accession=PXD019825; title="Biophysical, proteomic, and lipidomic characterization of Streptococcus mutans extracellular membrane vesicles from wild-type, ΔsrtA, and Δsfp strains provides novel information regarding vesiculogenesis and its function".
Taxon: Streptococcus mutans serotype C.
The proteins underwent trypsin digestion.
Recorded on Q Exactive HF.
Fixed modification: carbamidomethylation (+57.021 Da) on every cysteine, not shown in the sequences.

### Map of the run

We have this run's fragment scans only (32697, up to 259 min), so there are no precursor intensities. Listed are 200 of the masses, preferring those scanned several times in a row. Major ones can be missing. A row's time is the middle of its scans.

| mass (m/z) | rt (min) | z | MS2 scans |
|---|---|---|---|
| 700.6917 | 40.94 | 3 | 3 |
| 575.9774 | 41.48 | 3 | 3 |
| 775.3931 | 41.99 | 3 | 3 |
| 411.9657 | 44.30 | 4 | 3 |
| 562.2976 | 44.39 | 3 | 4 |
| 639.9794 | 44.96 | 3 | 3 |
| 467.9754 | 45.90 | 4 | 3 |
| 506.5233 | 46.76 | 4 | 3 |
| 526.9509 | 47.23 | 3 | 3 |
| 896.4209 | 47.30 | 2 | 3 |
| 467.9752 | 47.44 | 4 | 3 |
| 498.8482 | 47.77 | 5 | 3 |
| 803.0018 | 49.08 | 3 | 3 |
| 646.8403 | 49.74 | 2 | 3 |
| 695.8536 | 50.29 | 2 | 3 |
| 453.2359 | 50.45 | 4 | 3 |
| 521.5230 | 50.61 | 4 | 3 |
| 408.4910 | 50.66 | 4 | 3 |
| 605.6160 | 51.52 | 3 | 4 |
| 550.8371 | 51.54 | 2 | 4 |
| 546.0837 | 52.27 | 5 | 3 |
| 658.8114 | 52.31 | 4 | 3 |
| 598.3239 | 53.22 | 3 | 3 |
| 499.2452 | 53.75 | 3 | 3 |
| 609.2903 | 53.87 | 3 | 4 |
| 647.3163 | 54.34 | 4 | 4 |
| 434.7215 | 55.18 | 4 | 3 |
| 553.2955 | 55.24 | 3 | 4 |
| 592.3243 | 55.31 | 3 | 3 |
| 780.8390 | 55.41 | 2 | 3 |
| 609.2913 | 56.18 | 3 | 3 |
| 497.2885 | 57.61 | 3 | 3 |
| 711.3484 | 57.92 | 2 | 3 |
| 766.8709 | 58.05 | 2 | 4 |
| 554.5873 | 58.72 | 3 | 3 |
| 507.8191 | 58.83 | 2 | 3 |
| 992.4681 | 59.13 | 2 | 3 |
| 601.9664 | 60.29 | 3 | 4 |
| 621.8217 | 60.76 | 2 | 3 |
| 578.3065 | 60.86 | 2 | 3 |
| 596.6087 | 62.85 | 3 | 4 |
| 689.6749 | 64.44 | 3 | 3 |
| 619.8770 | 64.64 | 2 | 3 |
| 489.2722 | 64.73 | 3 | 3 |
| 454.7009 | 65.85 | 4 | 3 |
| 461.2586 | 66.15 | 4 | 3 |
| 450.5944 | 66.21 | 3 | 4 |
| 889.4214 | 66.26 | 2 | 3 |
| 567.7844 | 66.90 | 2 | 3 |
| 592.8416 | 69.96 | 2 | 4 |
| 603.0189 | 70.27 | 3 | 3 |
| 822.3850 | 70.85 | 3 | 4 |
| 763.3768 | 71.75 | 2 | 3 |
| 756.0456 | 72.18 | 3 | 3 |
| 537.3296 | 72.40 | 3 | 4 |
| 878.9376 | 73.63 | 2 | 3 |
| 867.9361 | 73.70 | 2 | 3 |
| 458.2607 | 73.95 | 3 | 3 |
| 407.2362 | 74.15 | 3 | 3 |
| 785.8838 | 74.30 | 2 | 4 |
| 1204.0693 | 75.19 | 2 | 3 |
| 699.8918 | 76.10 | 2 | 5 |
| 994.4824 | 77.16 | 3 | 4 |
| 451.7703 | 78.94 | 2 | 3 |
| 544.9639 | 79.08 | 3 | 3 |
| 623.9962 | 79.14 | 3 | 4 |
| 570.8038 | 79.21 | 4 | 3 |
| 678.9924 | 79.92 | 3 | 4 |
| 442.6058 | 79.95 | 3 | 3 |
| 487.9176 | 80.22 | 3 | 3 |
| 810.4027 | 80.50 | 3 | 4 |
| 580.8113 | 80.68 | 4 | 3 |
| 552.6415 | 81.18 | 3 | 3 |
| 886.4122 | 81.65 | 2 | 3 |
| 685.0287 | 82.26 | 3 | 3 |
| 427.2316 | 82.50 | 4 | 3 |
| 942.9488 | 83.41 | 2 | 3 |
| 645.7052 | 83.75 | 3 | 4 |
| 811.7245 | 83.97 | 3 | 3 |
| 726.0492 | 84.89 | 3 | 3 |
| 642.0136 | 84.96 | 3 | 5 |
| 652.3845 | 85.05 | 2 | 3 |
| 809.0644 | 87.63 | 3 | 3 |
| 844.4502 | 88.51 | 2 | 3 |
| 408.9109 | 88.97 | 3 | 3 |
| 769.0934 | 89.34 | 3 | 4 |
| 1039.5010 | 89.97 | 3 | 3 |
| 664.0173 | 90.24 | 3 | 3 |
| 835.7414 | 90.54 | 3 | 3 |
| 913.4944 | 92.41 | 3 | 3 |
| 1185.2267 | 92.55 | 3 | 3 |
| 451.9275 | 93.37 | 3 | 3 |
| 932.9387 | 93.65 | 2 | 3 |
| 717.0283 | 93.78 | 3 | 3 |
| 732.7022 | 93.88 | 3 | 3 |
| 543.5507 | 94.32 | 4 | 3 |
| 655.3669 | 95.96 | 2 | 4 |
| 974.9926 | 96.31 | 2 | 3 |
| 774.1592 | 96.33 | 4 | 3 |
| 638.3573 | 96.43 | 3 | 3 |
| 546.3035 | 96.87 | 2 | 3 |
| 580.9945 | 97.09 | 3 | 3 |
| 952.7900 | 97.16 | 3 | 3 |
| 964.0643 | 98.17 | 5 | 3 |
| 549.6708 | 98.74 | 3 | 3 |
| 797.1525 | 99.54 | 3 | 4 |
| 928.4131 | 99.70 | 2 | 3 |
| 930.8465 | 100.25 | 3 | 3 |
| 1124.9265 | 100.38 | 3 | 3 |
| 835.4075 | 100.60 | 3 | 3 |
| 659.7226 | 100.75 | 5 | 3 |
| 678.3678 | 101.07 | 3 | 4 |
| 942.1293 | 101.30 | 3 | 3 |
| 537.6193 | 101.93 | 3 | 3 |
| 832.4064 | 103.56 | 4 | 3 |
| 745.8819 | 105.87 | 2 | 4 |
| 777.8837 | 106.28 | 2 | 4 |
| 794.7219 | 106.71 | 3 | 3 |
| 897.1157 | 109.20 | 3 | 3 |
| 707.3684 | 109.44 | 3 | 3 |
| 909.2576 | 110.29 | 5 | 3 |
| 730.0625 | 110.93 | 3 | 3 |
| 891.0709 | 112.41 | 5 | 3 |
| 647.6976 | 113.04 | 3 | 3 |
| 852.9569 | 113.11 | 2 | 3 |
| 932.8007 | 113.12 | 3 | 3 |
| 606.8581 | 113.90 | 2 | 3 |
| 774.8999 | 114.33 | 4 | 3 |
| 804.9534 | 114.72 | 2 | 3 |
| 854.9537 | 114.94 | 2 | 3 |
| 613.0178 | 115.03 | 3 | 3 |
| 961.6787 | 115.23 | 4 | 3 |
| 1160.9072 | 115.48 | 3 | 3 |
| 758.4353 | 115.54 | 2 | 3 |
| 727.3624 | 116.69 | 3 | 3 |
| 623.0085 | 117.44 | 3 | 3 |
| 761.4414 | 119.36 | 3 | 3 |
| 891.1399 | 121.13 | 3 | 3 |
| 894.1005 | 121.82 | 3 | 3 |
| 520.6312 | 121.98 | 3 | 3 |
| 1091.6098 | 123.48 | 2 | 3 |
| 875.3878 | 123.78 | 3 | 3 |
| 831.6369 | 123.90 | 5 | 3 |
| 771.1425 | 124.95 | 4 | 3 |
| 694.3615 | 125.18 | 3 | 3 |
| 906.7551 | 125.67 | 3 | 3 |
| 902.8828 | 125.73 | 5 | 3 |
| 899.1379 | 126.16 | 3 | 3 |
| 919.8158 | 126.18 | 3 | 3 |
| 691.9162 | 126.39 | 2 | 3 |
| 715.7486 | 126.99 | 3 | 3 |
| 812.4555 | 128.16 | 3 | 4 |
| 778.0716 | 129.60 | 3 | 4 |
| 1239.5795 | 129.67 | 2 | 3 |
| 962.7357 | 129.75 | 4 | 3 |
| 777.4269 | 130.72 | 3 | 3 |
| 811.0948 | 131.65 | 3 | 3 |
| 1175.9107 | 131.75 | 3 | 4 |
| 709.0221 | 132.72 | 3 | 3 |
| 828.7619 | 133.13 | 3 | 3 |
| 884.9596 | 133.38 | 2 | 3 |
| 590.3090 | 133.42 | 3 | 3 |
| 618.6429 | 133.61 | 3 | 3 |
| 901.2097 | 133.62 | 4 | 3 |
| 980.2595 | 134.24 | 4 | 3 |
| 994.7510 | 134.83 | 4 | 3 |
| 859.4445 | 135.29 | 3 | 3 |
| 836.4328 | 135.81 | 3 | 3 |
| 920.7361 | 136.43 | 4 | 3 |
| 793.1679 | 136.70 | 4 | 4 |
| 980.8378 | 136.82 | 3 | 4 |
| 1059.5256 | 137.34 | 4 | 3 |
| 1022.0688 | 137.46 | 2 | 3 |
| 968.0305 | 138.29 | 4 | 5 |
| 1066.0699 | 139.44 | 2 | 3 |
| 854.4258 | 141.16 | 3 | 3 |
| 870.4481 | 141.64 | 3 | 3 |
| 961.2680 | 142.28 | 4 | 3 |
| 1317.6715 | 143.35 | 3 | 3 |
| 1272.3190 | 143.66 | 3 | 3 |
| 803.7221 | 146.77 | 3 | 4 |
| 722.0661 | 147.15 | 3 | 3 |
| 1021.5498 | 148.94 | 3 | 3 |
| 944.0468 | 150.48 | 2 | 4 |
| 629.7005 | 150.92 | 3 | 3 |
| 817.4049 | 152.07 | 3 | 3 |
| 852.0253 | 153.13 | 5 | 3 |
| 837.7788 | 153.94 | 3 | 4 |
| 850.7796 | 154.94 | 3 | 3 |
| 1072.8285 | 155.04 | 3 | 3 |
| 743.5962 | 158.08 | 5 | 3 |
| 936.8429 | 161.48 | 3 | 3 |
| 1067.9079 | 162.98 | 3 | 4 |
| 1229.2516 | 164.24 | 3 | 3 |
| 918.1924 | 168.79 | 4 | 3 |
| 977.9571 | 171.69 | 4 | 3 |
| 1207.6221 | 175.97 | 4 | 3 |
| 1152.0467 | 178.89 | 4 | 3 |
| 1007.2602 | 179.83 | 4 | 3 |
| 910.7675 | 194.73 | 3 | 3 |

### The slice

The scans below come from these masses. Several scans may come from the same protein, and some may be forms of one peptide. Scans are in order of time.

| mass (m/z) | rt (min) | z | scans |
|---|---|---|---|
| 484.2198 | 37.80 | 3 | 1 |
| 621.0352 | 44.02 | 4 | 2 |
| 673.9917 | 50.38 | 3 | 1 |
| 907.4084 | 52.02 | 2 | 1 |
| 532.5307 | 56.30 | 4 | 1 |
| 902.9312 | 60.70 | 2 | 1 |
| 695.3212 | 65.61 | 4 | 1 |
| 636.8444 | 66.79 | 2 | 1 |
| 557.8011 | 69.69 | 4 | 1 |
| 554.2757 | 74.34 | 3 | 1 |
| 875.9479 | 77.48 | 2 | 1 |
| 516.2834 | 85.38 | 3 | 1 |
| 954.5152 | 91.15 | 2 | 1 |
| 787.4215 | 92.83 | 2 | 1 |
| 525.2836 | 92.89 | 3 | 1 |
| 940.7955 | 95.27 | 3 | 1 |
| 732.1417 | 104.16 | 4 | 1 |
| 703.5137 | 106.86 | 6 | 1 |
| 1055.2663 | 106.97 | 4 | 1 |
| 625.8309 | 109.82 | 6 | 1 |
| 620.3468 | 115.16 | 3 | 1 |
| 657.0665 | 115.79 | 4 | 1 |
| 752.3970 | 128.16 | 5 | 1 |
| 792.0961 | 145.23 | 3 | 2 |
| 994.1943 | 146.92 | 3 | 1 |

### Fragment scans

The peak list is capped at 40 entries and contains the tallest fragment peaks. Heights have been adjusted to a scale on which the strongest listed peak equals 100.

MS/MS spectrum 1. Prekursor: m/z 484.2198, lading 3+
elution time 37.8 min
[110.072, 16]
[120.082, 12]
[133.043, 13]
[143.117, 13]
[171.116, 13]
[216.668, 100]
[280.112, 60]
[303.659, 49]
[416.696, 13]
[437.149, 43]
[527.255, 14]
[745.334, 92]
Fragment matches: 745.334 y6, 280.112 a2, 437.149 b3, 110.072 imm. H, 527.255 y4, 133.043 a1, 120.082 imm. F
Suggested sequence: CFEVAVSMNHEK
ID confidence: 0.90
Lower-ranked matches: n/a
Source protein: Ribonuclease 3 (rnc, Q8DT66)

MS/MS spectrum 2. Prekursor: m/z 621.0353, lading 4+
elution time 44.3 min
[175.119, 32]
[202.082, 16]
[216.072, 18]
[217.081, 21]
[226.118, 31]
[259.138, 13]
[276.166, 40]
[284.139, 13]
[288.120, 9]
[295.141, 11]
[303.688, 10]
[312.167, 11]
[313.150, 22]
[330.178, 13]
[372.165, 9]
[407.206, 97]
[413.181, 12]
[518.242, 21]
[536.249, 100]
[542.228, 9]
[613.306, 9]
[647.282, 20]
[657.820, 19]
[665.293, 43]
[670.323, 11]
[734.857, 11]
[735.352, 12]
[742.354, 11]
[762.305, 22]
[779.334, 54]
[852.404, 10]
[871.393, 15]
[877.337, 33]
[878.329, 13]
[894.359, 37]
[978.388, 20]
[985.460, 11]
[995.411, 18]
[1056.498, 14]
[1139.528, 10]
Fragment matches: 536.249 y4, 407.206 y3, 779.334 y6, 665.293 y5, 276.166 y2, 894.359 y7, 877.337 y7-NH3, 175.119 y1, 762.305 y6-NH3, 313.150 b3-NH3, 518.242 y4-H2O, 217.081 internal TD, 647.282 y5-H2O, 978.388 y8-NH3, 657.820 b11++, 995.411 y8, 202.082 b2, 871.393 b7, 259.138 y2-NH3, 330.178 b3, 284.139 internal PW, 735.352 b13-NH3++, 413.181 internal PWE, 742.354 b6, 734.857 b13-H2O++, 670.323 internal PWEEK, 312.167 b3-H2O, 613.306 b5, 542.228 internal PWEE, 288.120 internal TDA
Suggested sequence: SNKPWEEKVTDATTDNEEMTR
ID confidence: 0.99
Lower-ranked matches: n/a
Source protein: LysM peptidoglycan-binding domain-containing protein (IGS65_004570, A0AAX1K4R4)

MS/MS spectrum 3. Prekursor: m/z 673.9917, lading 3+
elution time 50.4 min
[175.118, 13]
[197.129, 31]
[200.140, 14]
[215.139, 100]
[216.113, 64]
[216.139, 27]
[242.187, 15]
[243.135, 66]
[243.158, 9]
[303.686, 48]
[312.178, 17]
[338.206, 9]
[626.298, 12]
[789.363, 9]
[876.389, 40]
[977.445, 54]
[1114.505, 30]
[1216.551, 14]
Fragment matches: 215.139 a2, 243.135 b2, 977.445 y8, 876.389 y7, 1114.505 y9, 312.178 y2, 175.118 y1, 626.298 y5, 789.363 y6, 338.206 b3-H2O
Suggested sequence: ELLETAFTHTSYANEHR via the M+1 peak
ID confidence: 0.99
Lower-ranked matches: n/a
Source protein: Ribonuclease 3 (rnc, Q8DT66)

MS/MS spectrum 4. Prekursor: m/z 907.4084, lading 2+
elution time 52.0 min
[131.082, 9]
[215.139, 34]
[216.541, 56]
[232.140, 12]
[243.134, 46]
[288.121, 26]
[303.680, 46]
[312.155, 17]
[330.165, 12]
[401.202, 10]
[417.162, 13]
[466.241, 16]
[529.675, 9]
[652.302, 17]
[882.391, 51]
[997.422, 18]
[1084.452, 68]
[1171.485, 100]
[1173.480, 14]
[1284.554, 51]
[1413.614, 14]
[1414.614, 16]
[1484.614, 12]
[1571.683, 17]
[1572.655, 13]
Fragment matches: 1171.485 y11, 1084.452 y10, 882.391 y8, 243.134 b2, 215.139 a2, 288.121 internal ESA, 997.422 y9, 1571.683 y15, 652.302 y6, 312.155 b3-H2O, 1414.614 y13 isotope, 466.241 y4, 1413.614 y13, 417.162 internal ESAE, 232.140 y2, 330.165 b3, 401.202 b4
Suggested sequence: IESAELSSDTEGESFGR
ID confidence: 0.99
Lower-ranked matches: n/a
Source protein: PTS transporter subunit EIIC (IGS65_008235, A0AAX1K273)

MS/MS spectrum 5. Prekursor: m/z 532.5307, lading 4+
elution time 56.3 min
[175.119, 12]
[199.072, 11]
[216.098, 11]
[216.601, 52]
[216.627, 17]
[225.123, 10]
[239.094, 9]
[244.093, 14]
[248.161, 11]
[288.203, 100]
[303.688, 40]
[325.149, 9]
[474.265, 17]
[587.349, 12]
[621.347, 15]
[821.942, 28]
Fragment matches: 288.203 y2, 821.942 y14++, 474.265 y4, 244.093 b2, 587.349 y5, 175.119 y1, 216.098 a2
Suggested sequence: NELQVNLNDKDKEIADLR
ID confidence: 0.90
Lower-ranked matches: n/a
Source protein: Serine/threonine-protein kinase MRCK beta (SMU_1158c, Q8DU01)

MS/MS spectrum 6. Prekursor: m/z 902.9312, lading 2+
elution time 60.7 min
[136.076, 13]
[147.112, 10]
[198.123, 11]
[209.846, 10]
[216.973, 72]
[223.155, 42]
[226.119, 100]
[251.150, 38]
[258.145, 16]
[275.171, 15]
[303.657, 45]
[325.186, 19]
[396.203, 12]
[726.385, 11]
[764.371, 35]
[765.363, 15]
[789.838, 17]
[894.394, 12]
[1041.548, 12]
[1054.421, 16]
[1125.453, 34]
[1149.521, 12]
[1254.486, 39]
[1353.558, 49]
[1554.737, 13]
Fragment matches: 1353.558 y11, 1254.486 y10, 1125.453 y9, 325.186 internal PQV, 789.838 y13++, 258.145 y2-NH3, 1054.421 y8, 275.171 y2, 765.363 y6, 894.394 y7, 147.112 y1
Suggested sequence: LLPQVEACENNFDQK
ID confidence: 0.99
Lower-ranked matches: n/a
Source protein: MarR family transcriptional regulator (IGS65_005945, A0AAX1K131)

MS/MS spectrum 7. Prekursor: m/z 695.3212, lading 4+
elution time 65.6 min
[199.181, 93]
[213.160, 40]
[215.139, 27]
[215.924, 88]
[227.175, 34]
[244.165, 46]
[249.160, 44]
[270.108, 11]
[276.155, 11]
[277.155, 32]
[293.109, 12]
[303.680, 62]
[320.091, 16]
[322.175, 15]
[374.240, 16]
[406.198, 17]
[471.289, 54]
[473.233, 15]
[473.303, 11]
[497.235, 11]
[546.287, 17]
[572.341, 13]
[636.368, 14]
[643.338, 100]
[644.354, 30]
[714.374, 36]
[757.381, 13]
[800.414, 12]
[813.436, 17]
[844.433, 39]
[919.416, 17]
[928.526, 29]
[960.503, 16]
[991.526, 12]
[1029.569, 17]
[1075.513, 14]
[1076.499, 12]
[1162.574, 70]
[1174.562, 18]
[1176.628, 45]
Fragment matches: 643.338 y6, 249.160 a2, 277.155 b2, 406.198 b3, 546.287 y5, 374.240 y3, 322.175 y6++, 757.381 y7, 497.235 internal PGDNI, 270.108 internal PGD
Suggested sequence: LYELNPEHM(ox)THGYWYANPGDNIK
ID confidence: 0.90
Lower-ranked matches: n/a
Source protein: LysM peptidoglycan-binding domain-containing protein (IGS65_004570, A0AAX1K4R4)

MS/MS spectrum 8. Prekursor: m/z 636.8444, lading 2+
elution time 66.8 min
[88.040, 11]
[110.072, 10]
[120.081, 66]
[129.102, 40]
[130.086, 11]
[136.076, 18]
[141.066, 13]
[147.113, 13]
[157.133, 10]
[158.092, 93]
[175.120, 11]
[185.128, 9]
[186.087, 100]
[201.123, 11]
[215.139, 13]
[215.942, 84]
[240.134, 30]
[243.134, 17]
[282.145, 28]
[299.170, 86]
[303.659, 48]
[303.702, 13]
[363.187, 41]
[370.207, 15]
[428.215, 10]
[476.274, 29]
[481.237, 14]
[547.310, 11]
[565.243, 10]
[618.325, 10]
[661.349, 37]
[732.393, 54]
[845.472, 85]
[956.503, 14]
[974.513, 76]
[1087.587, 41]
Fragment matches: 186.087 b2, 158.092 a2, 299.170 b3, 845.472 y8, 974.513 y9, 732.393 y7, 1087.587 y10, 363.187 y3, 129.102 y1-H2O, 661.349 y6, 476.274 y4, 282.145 b3-NH3, 243.134 internal LE, 370.207 internal LANA, 956.503 y9-H2O, 215.139 internal LE-CO, 147.113 y1, 201.123 internal LS, 547.310 y5, 130.086 y1-NH3, 428.215 b4, 157.133 internal AL-CO, 185.128 internal AL
Suggested sequence: NALELANALSEK
ID confidence: 0.99
Lower-ranked matches: n/a
Source protein: Serine/threonine-protein kinase MRCK beta (SMU_1158c, Q8DU01)

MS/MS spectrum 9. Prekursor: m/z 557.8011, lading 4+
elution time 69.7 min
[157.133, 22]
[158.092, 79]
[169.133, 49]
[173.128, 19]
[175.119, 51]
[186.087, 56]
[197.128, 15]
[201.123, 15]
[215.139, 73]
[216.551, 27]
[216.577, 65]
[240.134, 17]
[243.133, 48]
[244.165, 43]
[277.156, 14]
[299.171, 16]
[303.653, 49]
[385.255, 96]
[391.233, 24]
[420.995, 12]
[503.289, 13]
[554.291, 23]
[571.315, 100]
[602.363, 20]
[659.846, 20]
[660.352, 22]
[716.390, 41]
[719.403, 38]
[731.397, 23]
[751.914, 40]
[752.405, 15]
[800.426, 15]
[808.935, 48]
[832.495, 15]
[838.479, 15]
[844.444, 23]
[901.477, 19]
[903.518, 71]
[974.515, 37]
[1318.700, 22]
Compared with scan 8, the neutral mass is about 955.50 Da heavier. Recurring here: scan 8's b2 and b3. Moved by the same mass: that scan's y3 to 1318.700 (y11 here).
Fragment matches: 158.092 a2, 186.087 b2, 175.119 y1, 808.935 y14++, 716.390 y12++, 751.914 y13++, 974.515 y8, 844.444 y15++, 731.397 y6, 660.352 y11++ isotope, 1318.700 y11, 602.363 y5, 659.846 y11++, 299.171 b3, 800.426 y14-NH3++, 503.289 y4
Suggested sequence: NALELANALSEKDKEVQSLR
ID confidence: 0.99
Lower-ranked matches: n/a
Source protein: Serine/threonine-protein kinase MRCK beta (SMU_1158c, Q8DU01)
Further peaks fit a co-eluting peptide: KNLSQPVAISQLFPK (3+, m/z 557.33): 244.165 y2, 391.233 y3, 571.315 b5, 719.403 y6, 832.495 y7, 838.479 b8

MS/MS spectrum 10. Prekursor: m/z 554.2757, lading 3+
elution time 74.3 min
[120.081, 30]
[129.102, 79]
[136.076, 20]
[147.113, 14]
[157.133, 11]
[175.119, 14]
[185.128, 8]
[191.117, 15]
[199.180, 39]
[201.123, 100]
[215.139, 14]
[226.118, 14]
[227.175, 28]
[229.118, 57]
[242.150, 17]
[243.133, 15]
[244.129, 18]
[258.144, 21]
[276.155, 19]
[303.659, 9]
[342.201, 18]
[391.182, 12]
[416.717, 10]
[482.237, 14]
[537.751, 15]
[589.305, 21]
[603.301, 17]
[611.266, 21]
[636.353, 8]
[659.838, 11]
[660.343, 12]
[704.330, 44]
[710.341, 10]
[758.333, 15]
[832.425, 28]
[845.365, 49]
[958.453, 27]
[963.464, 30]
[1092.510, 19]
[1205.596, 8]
Fragment matches: 129.102 y1-H2O, 845.365 y7, 120.081 imm. F, 958.453 y8, 258.144 y2-H2O, 611.266 y5, 136.076 imm. Y, 276.155 y2, 242.150 b3, 758.333 y6, 147.113 y1, 391.182 y3, 710.341 y12++
Suggested sequence: GAIAFDKISFGYDEK
ID confidence: 0.90
Lower-ranked matches: n/a
Source protein: ABC transporter ATP-binding protein (IGS65_002855, A0AAX1K3S8)
Further peaks fit a co-eluting peptide: DLLLLEMKDNNSVR (3+, m/z 553.96): 175.119 y1, 229.118 b2, 342.201 b3, 589.305 y5, 704.330 y6, 832.425 y7, 963.464 y8, 1092.510 y9, 1205.596 y10

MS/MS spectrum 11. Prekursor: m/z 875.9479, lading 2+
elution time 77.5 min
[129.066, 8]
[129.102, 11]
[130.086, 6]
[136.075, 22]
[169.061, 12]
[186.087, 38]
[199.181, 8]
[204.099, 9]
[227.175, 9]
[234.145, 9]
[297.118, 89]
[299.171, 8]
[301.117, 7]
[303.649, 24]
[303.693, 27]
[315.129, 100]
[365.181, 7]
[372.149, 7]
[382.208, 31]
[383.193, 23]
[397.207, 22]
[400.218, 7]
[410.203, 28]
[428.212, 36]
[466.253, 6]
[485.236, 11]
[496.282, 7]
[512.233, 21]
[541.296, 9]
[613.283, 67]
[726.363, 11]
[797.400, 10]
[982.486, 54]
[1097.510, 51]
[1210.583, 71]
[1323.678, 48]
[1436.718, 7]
Fragment matches: 315.129 b3, 297.118 b3-H2O, 1210.583 y11, 613.283 y5, 982.486 y9, 1097.510 y10, 1323.678 y12, 186.087 internal GQ, 428.212 b4, 410.203 b4-H2O, 397.207 y3, 136.075 imm. Y, 512.233 y4, 169.061 b2-H2O, 129.102 y1-H2O, 726.363 y6, 797.400 y7, 234.145 y2, 541.296 b5, 227.175 internal IL, 299.171 internal GQI, 199.181 internal IL-CO, 400.218 a4, 372.149 internal DGQA, 130.086 y1-NH3
Suggested sequence: EGQILLDGQAITDYSK
ID confidence: 0.99
Lower-ranked matches: n/a
Source protein: ABC transporter ATP-binding protein (IGS65_002855, A0AAX1K3S8)

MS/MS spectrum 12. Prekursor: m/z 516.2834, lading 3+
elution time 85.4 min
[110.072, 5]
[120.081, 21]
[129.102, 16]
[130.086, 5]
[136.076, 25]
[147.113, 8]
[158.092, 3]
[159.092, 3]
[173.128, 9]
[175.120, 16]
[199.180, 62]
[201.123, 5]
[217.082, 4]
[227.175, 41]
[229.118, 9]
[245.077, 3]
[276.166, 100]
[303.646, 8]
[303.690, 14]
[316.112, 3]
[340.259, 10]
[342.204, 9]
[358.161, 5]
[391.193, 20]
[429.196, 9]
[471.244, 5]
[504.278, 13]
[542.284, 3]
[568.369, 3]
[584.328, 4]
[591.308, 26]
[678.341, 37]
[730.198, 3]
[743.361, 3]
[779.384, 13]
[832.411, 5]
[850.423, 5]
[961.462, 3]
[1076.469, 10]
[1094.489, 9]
Fragment matches: 276.166 y2, 199.180 a2, 227.175 b2, 678.341 y6, 591.308 y5, 391.193 y3, 175.120 y1, 779.384 y7, 504.278 y4, 340.259 b3, 342.204 internal ILD, 1094.489 y10, 229.118 internal LD, 173.128 internal SI-CO, 429.196 internal LDEA, 471.244 internal ILDE, 358.161 internal LDE, 832.411 y8-H2O, 850.423 y8, 201.123 internal SI, 217.082 internal DT, 316.112 internal DEA, 961.462 y9-H2O, 158.092 y1-NH3, 245.077 internal DE, 568.369 b5
Suggested sequence: ILILDEATSSIDTR
ID confidence: 0.99
Lower-ranked matches: n/a
Source protein: ABC transporter ATP-binding protein (IGS65_002855, A0AAX1K3S8)

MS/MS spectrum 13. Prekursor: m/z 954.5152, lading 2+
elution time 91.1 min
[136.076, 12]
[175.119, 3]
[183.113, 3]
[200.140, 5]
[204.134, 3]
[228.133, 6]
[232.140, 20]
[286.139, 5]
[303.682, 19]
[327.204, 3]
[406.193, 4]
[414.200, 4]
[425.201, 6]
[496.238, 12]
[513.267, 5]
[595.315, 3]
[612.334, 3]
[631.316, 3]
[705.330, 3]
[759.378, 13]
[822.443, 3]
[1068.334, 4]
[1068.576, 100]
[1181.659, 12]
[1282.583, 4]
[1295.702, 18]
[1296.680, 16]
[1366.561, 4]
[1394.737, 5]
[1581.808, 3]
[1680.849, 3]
Fragment matches: 1068.576 y12, 232.140 y2, 1295.702 y14, 759.378 y9, 496.238 b5-NH3, 1181.659 y13, 228.133 b2, 425.201 b4-NH3, 200.140 a2, 286.139 internal VDA, 513.267 b5, 612.334 b6, 327.204 b3, 822.443 b8-NH3, 631.316 y7, 595.315 b6-NH3, 175.119 y1
Suggested sequence: QVVDAVNIPVIGAGGVADGR via the M+1 peak
ID confidence: 0.90
Lower-ranked matches: n/a
Source protein: Probable nitronate monooxygenase (fabK, A0AAX1K2D7)

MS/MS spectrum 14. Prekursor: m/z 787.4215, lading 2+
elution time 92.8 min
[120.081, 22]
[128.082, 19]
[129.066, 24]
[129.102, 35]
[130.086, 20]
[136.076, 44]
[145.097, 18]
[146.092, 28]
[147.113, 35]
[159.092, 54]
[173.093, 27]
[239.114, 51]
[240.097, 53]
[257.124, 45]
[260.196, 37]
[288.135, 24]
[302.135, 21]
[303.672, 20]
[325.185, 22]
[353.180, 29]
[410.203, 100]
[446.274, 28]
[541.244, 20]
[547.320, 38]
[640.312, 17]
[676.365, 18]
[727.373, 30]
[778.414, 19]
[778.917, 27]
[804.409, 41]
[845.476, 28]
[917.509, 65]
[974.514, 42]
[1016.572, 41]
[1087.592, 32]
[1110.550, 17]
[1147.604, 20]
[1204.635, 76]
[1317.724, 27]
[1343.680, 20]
Fragment matches: 410.203 b4-NH3, 1204.635 y10, 917.509 y7, 159.092 imm. W, 240.097 b2-NH3, 239.114 b2-H2O, 257.124 b2, 1016.572 y8, 547.320 y4, 260.196 y2, 147.113 y1, 129.102 y1-H2O, 353.180 b3-NH3, 446.274 y3, 1317.724 y11, 778.917 p-NH3++, 288.135 internal TW, 130.086 y1-NH3, 541.244 b5-NH3, 1147.604 y9, 778.414 p-H2O++, 676.365 y5, 1110.550 b10-H2O, 640.312 b6-NH3
Suggested sequence: QQIGMVLQETWLK
ID confidence: 0.99
Lower-ranked matches: n/a
Source protein: ABC transporter ATP-binding protein (IGS65_002855, A0AAX1K3S8)

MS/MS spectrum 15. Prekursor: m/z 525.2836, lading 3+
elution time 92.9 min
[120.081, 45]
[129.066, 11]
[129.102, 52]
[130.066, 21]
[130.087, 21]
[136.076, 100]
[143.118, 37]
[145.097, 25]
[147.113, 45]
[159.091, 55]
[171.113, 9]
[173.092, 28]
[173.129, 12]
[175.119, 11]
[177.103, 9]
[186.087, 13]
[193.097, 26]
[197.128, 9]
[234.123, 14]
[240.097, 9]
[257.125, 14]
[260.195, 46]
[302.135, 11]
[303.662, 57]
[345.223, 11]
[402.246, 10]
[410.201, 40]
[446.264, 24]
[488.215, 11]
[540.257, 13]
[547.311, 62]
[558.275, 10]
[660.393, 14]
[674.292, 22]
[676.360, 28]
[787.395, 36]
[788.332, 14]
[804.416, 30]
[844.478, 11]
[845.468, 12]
The same neutral mass as scan 14, in a different charge state and at about the same time. Recurring here: that scan's b2, y1, y2 and y5.
Fragment matches: 159.091 imm. W, 129.102 y1-H2O, 260.195 y2, 147.113 y1, 410.201 b4-NH3, 787.395 y6-NH3, 804.416 y6, 676.360 y5, 130.087 y1-NH3, 257.125 b2, 540.257 b5-H2O, 558.275 b5, 240.097 b2-NH3
Suggested sequence: QQIGMVLQETWLK
ID confidence: 0.99
Lower-ranked matches: n/a
Source protein: ABC transporter ATP-binding protein (IGS65_002855, A0AAX1K3S8)
Further peaks fit a co-eluting peptide: TAEWIEGQITADLK (3+, m/z 525.61): 173.092 b2, 302.135 b3, 488.215 b4, 660.393 y6, 845.468 y8

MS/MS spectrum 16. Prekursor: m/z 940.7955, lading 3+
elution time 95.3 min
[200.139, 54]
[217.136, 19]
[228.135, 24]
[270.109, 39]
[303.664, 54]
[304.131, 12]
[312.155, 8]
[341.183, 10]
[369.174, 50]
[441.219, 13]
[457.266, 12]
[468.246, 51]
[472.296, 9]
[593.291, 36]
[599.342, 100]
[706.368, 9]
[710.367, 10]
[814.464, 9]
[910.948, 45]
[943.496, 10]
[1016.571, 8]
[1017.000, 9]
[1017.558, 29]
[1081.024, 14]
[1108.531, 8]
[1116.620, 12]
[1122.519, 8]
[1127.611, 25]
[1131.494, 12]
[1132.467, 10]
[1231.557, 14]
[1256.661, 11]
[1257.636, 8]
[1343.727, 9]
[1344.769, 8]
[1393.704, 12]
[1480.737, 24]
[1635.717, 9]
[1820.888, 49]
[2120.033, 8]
Fragment matches: 200.139 a2, 1820.888 y15, 910.948 y15++, 1127.611 y9, 1480.737 y12, 228.135 b2, 1081.024 y18-NH3++, 441.219 y3, 1393.704 y11, 1256.661 y10, 943.496 y7, 1017.000 y17-NH3++, 814.464 y6
Suggested sequence: NLDTAGAQQTPGWSHEALEFLIHER
ID confidence: 0.90
Lower-ranked matches: n/a
Source protein: Cyclase (SMU_1172c, Q8DTY8)

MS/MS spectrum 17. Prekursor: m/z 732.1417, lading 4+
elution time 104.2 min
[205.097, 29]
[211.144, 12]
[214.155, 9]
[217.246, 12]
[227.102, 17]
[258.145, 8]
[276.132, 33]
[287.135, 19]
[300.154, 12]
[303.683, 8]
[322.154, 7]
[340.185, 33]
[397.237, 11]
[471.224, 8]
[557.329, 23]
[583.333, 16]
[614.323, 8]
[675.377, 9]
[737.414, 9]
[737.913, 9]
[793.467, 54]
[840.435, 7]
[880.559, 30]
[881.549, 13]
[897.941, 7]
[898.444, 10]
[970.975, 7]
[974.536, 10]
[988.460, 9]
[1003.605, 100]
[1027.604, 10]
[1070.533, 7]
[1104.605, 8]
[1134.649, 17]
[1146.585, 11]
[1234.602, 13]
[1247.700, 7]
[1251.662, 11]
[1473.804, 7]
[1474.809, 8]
Fragment matches: 880.559 y8, 557.329 y5, 287.135 b3, 1027.604 y9, 258.145 y2-H2O
Suggested sequence: SAQIIDLTHQINENSPHFPLLPALEK
ID confidence: 0.60
Lower-ranked matches: n/a
Source protein: Cyclase (SMU_1172c, Q8DTY8), if the peptide is right

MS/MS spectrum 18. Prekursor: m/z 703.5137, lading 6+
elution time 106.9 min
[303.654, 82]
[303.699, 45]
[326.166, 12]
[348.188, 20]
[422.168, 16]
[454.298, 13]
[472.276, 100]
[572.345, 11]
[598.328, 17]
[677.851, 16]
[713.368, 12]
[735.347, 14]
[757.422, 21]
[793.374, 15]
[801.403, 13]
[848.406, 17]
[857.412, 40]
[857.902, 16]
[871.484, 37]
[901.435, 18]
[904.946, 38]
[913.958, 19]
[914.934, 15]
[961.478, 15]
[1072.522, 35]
Fragment matches: 857.412 b15++, 904.946 b16-H2O++, 348.188 y3, 913.958 b16++, 598.328 y5, 848.406 b15-H2O++, 961.478 y8, 801.403 y13++, 713.368 y6
Suggested sequence: GAFTQHIEESLRQESLIQSFNAQDQFIHTFDHLNSK
ID confidence: 0.60
Lower-ranked matches: n/a
Source protein: ABC transporter ATP-binding protein (IGS65_002855, A0AAX1K3S8), if the peptide is right

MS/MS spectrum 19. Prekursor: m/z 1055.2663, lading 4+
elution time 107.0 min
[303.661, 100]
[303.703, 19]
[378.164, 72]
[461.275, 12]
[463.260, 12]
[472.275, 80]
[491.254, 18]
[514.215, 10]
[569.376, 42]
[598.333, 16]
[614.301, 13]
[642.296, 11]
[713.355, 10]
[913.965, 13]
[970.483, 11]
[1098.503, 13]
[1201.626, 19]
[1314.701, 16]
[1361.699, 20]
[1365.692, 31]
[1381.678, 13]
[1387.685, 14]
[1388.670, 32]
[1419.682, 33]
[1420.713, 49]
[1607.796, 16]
Fragment matches: 598.333 y5, 614.301 a6, 913.965 b16++, 461.275 y4, 970.483 b17++, 642.296 b6, 713.355 y6
Suggested sequence: GAFTQHIEESLRQESLIQSFNAQDQFIHTFDHLNSK via the M+2 peak
ID confidence: 0.35
Lower-ranked matches: GAFTQHIEESLRQESLIQSFN(deam)AQDQFIHTFDHLNSK via the M+1 peak - 0.10
Source protein: ABC transporter ATP-binding protein (IGS65_002855, A0AAX1K3S8), if the peptide is right

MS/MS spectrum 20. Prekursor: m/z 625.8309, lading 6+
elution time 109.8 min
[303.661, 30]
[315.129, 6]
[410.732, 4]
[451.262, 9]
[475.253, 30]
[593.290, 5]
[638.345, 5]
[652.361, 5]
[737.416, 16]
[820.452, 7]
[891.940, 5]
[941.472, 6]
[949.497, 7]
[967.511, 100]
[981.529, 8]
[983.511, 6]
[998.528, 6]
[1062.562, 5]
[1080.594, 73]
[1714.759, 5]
Fragment matches: none
Suggested sequence: no reliable match

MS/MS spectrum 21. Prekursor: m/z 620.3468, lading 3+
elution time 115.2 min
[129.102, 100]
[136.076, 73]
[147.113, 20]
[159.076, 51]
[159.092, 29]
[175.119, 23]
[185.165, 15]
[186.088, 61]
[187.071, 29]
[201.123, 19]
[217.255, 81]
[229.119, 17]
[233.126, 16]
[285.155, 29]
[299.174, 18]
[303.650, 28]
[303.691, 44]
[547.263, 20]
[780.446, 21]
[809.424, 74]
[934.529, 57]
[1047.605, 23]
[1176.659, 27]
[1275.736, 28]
Fragment matches: 129.102 y1-H2O, 934.529 y8, 159.076 a2, 187.071 b2, 285.155 internal GQV, 1275.736 y11, 1176.659 y10, 1047.605 y9, 780.446 y14++, 147.113 y1
Suggested sequence: DAIGQVVEIGKDVIQFK
ID confidence: 0.90
Lower-ranked matches: n/a
Source protein: Alcohol dehydrogenase catalytic domain-containing protein (IGS65_004790, A0AAX1K4T6)

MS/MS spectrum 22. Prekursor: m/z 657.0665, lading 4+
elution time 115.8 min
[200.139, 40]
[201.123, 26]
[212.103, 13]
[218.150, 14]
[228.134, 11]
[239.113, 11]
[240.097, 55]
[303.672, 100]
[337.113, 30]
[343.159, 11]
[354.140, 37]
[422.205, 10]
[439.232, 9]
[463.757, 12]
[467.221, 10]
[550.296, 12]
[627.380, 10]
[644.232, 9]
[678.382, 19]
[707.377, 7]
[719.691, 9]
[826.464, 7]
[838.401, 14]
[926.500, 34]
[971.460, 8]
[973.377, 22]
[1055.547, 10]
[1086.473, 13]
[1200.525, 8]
Fragment matches: 240.097 b2-H2O, 200.139 y2-H2O, 354.140 b3-H2O, 926.500 y8, 201.123 y2-NH3, 678.382 y6, 218.150 y2, 550.296 y5, 463.757 y8++, 228.134 internal NI, 239.113 internal TH, 343.159 internal NID, 1055.547 y9, 467.221 b4-H2O
Suggested sequence: EQNIDITHFEDDLETFKNAFAK
ID confidence: 0.60
Lower-ranked matches: n/a
Source protein: Serine/threonine-protein kinase MRCK beta (SMU_1158c, Q8DU01), if the peptide is right

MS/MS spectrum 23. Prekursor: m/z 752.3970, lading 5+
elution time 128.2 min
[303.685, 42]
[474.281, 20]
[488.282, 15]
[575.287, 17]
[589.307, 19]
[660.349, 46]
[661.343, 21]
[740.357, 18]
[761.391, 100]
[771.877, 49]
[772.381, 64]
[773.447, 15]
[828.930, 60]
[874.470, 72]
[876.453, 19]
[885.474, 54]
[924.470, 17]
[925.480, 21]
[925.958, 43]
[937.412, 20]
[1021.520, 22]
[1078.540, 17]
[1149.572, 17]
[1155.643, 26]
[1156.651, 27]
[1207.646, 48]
Fragment matches: 761.391 b7-H2O, 874.470 b8-H2O, 772.381 y14++, 828.930 y15++, 885.474 y16++, 876.453 y16-H2O++, 1078.540 y20++, 1149.572 b10, 924.470 y9, 575.287 b10++
Suggested sequence: VTDYKTALQELLQVDGDVLIDYEVLKESGPAHAK
ID confidence: 0.60
Lower-ranked matches: n/a
Source protein: Ribonuclease 3 (rnc, Q8DT66), if the peptide is right

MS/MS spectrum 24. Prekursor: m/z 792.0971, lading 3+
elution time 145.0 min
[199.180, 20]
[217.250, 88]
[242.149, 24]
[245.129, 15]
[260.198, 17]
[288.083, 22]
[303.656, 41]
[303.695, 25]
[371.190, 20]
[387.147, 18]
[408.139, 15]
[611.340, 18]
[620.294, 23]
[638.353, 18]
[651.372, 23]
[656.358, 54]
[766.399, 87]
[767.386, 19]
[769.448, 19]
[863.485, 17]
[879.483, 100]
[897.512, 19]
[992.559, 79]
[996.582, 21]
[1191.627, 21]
Fragment matches: 879.483 y7, 766.399 y6, 992.559 y8, 656.358 b6, 242.149 internal LQ, 651.372 y5, 288.083 internal DGD, 996.582 b9, 897.512 b8, 769.448 b7, 638.353 b6-H2O, 260.198 y2, 408.139 internal DYE
Suggested sequence: TALQELLQVDGDVLIDYEVLK
ID confidence: 0.90
Lower-ranked matches: n/a
Source protein: Ribonuclease 3 (rnc, Q8DT66)

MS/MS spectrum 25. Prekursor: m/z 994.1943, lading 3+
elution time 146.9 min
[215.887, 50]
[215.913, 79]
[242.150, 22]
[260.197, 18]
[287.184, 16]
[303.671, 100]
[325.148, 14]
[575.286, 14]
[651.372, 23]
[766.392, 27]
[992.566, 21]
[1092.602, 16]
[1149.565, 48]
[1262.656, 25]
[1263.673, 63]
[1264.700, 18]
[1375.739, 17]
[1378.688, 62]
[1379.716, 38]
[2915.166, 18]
Against scan 24, this peptide measures about 606.29 Da heavier. The peaks in common include that scan's y2, y5, y6 and y8. Moved by the same mass: scan 24's b6 to 1262.656 (b11 here), b7 to 1375.739 (b12 here).
Fragment matches: 1263.673 y11, 1378.688 y12, 1149.565 b10, 766.392 y6, 1262.656 b11, 651.372 y5, 242.150 internal LQ, 992.566 y8, 260.197 y2, 1375.739 b12, 1092.602 y19-H2O++, 575.286 b10++
Suggested sequence: VTDYKTALQELLQVDGDVLIDYEVLK
ID confidence: 0.90
Lower-ranked matches: n/a
Source protein: Ribonuclease 3 (rnc, Q8DT66)

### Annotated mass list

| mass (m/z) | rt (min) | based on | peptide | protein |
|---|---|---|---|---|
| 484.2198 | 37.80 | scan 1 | CFEVAVSMNHEK | rnc |
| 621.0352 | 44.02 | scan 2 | SNKPWEEKVTDATTDNEEMTR | LysM peptidoglycan-binding domain-containing protein (A0AAX1K4R4) |
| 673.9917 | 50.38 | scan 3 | ELLETAFTHTSYANEHR via the M+1 peak | rnc |
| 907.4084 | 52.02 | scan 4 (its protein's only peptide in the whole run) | IESAELSSDTEGESFGR | PTS transporter subunit EIIC (A0AAX1K273) (rests on one peptide) |
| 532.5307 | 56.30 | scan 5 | NELQVNLNDKDKEIADLR | Serine/threonine-protein kinase MRCK beta (Q8DU01) |
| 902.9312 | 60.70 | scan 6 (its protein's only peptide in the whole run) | LLPQVEACENNFDQK | MarR family transcriptional regulator (A0AAX1K131) (rests on one peptide) |
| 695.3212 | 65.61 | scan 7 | LYELNPEHM(ox)THGYWYANPGDNIK | LysM peptidoglycan-binding domain-containing protein (A0AAX1K4R4) |
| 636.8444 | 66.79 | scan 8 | NALELANALSEK | Serine/threonine-protein kinase MRCK beta (Q8DU01) |
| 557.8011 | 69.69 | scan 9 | NALELANALSEKDKEVQSLR | Serine/threonine-protein kinase MRCK beta (Q8DU01) |
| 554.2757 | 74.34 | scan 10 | GAIAFDKISFGYDEK | ABC transporter ATP-binding protein (A0AAX1K3S8) |
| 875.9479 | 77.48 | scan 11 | EGQILLDGQAITDYSK | ABC transporter ATP-binding protein (A0AAX1K3S8) |
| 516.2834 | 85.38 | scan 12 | ILILDEATSSIDTR | ABC transporter ATP-binding protein (A0AAX1K3S8) |
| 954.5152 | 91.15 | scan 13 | QVVDAVNIPVIGAGGVADGR via the M+1 peak | fabK |
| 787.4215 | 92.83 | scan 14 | QQIGMVLQETWLK | ABC transporter ATP-binding protein (A0AAX1K3S8) |
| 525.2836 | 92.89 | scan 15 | QQIGMVLQETWLK | ABC transporter ATP-binding protein (A0AAX1K3S8) |
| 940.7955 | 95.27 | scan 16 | NLDTAGAQQTPGWSHEALEFLIHER | Cyclase (Q8DTY8) |
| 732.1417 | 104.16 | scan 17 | SAQIIDLTHQINENSPHFPLLPALEK (uncertain) | Cyclase (Q8DTY8), if the peptide is right |
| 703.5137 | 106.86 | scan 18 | GAFTQHIEESLRQESLIQSFNAQDQFIHTFDHLNSK (uncertain) | ABC transporter ATP-binding protein (A0AAX1K3S8), if the peptide is right |
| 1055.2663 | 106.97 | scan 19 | GAFTQHIEESLRQESLIQSFNAQDQFIHTFDHLNSK via the M+2 peak (only a guess) | ABC transporter ATP-binding protein (A0AAX1K3S8), if the peptide is right |
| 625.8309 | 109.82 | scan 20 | unknown | - |
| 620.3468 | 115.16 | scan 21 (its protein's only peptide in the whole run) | DAIGQVVEIGKDVIQFK | Alcohol dehydrogenase catalytic domain-containing protein (A0AAX1K4T6) (rests on one peptide) |
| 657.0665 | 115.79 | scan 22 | EQNIDITHFEDDLETFKNAFAK (uncertain) | Serine/threonine-protein kinase MRCK beta (Q8DU01), if the peptide is right |
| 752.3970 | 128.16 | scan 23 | VTDYKTALQELLQVDGDVLIDYEVLKESGPAHAK (uncertain) | rnc, if the peptide is right |
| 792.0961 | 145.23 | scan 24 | TALQELLQVDGDVLIDYEVLK | rnc |
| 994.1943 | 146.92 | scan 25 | VTDYKTALQELLQVDGDVLIDYEVLK | rnc |

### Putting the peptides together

- Scans 1, 3, 24 and 25: 4 peptides of Ribonuclease 3 (rnc, Q8DT66). These scans cover residues 20-36, 158-183 and 192-203 of its 231 residues. Scan 23 may belong here too.
- Scans 2 and 7: 2 peptides of LysM peptidoglycan-binding domain-containing protein (IGS65_004570, A0AAX1K4R4). These scans cover residues 2-22 and 136-158 of its 160 residues.
- Scans 5, 8 and 9: 3 peptides of Serine/threonine-protein kinase MRCK beta (SMU_1158c, Q8DU01). These scans cover residues 53-70 and 80-99 of its 418 residues. Scan 22 may belong here too.
- Scans 10, 11, 12, 14 and 15: 4 peptides of ABC transporter ATP-binding protein (IGS65_002855, A0AAX1K3S8). These scans cover residues 339-353, 395-410, 415-427 and 498-511 of its 581 residues. Scans 18 and 19 may belong here too.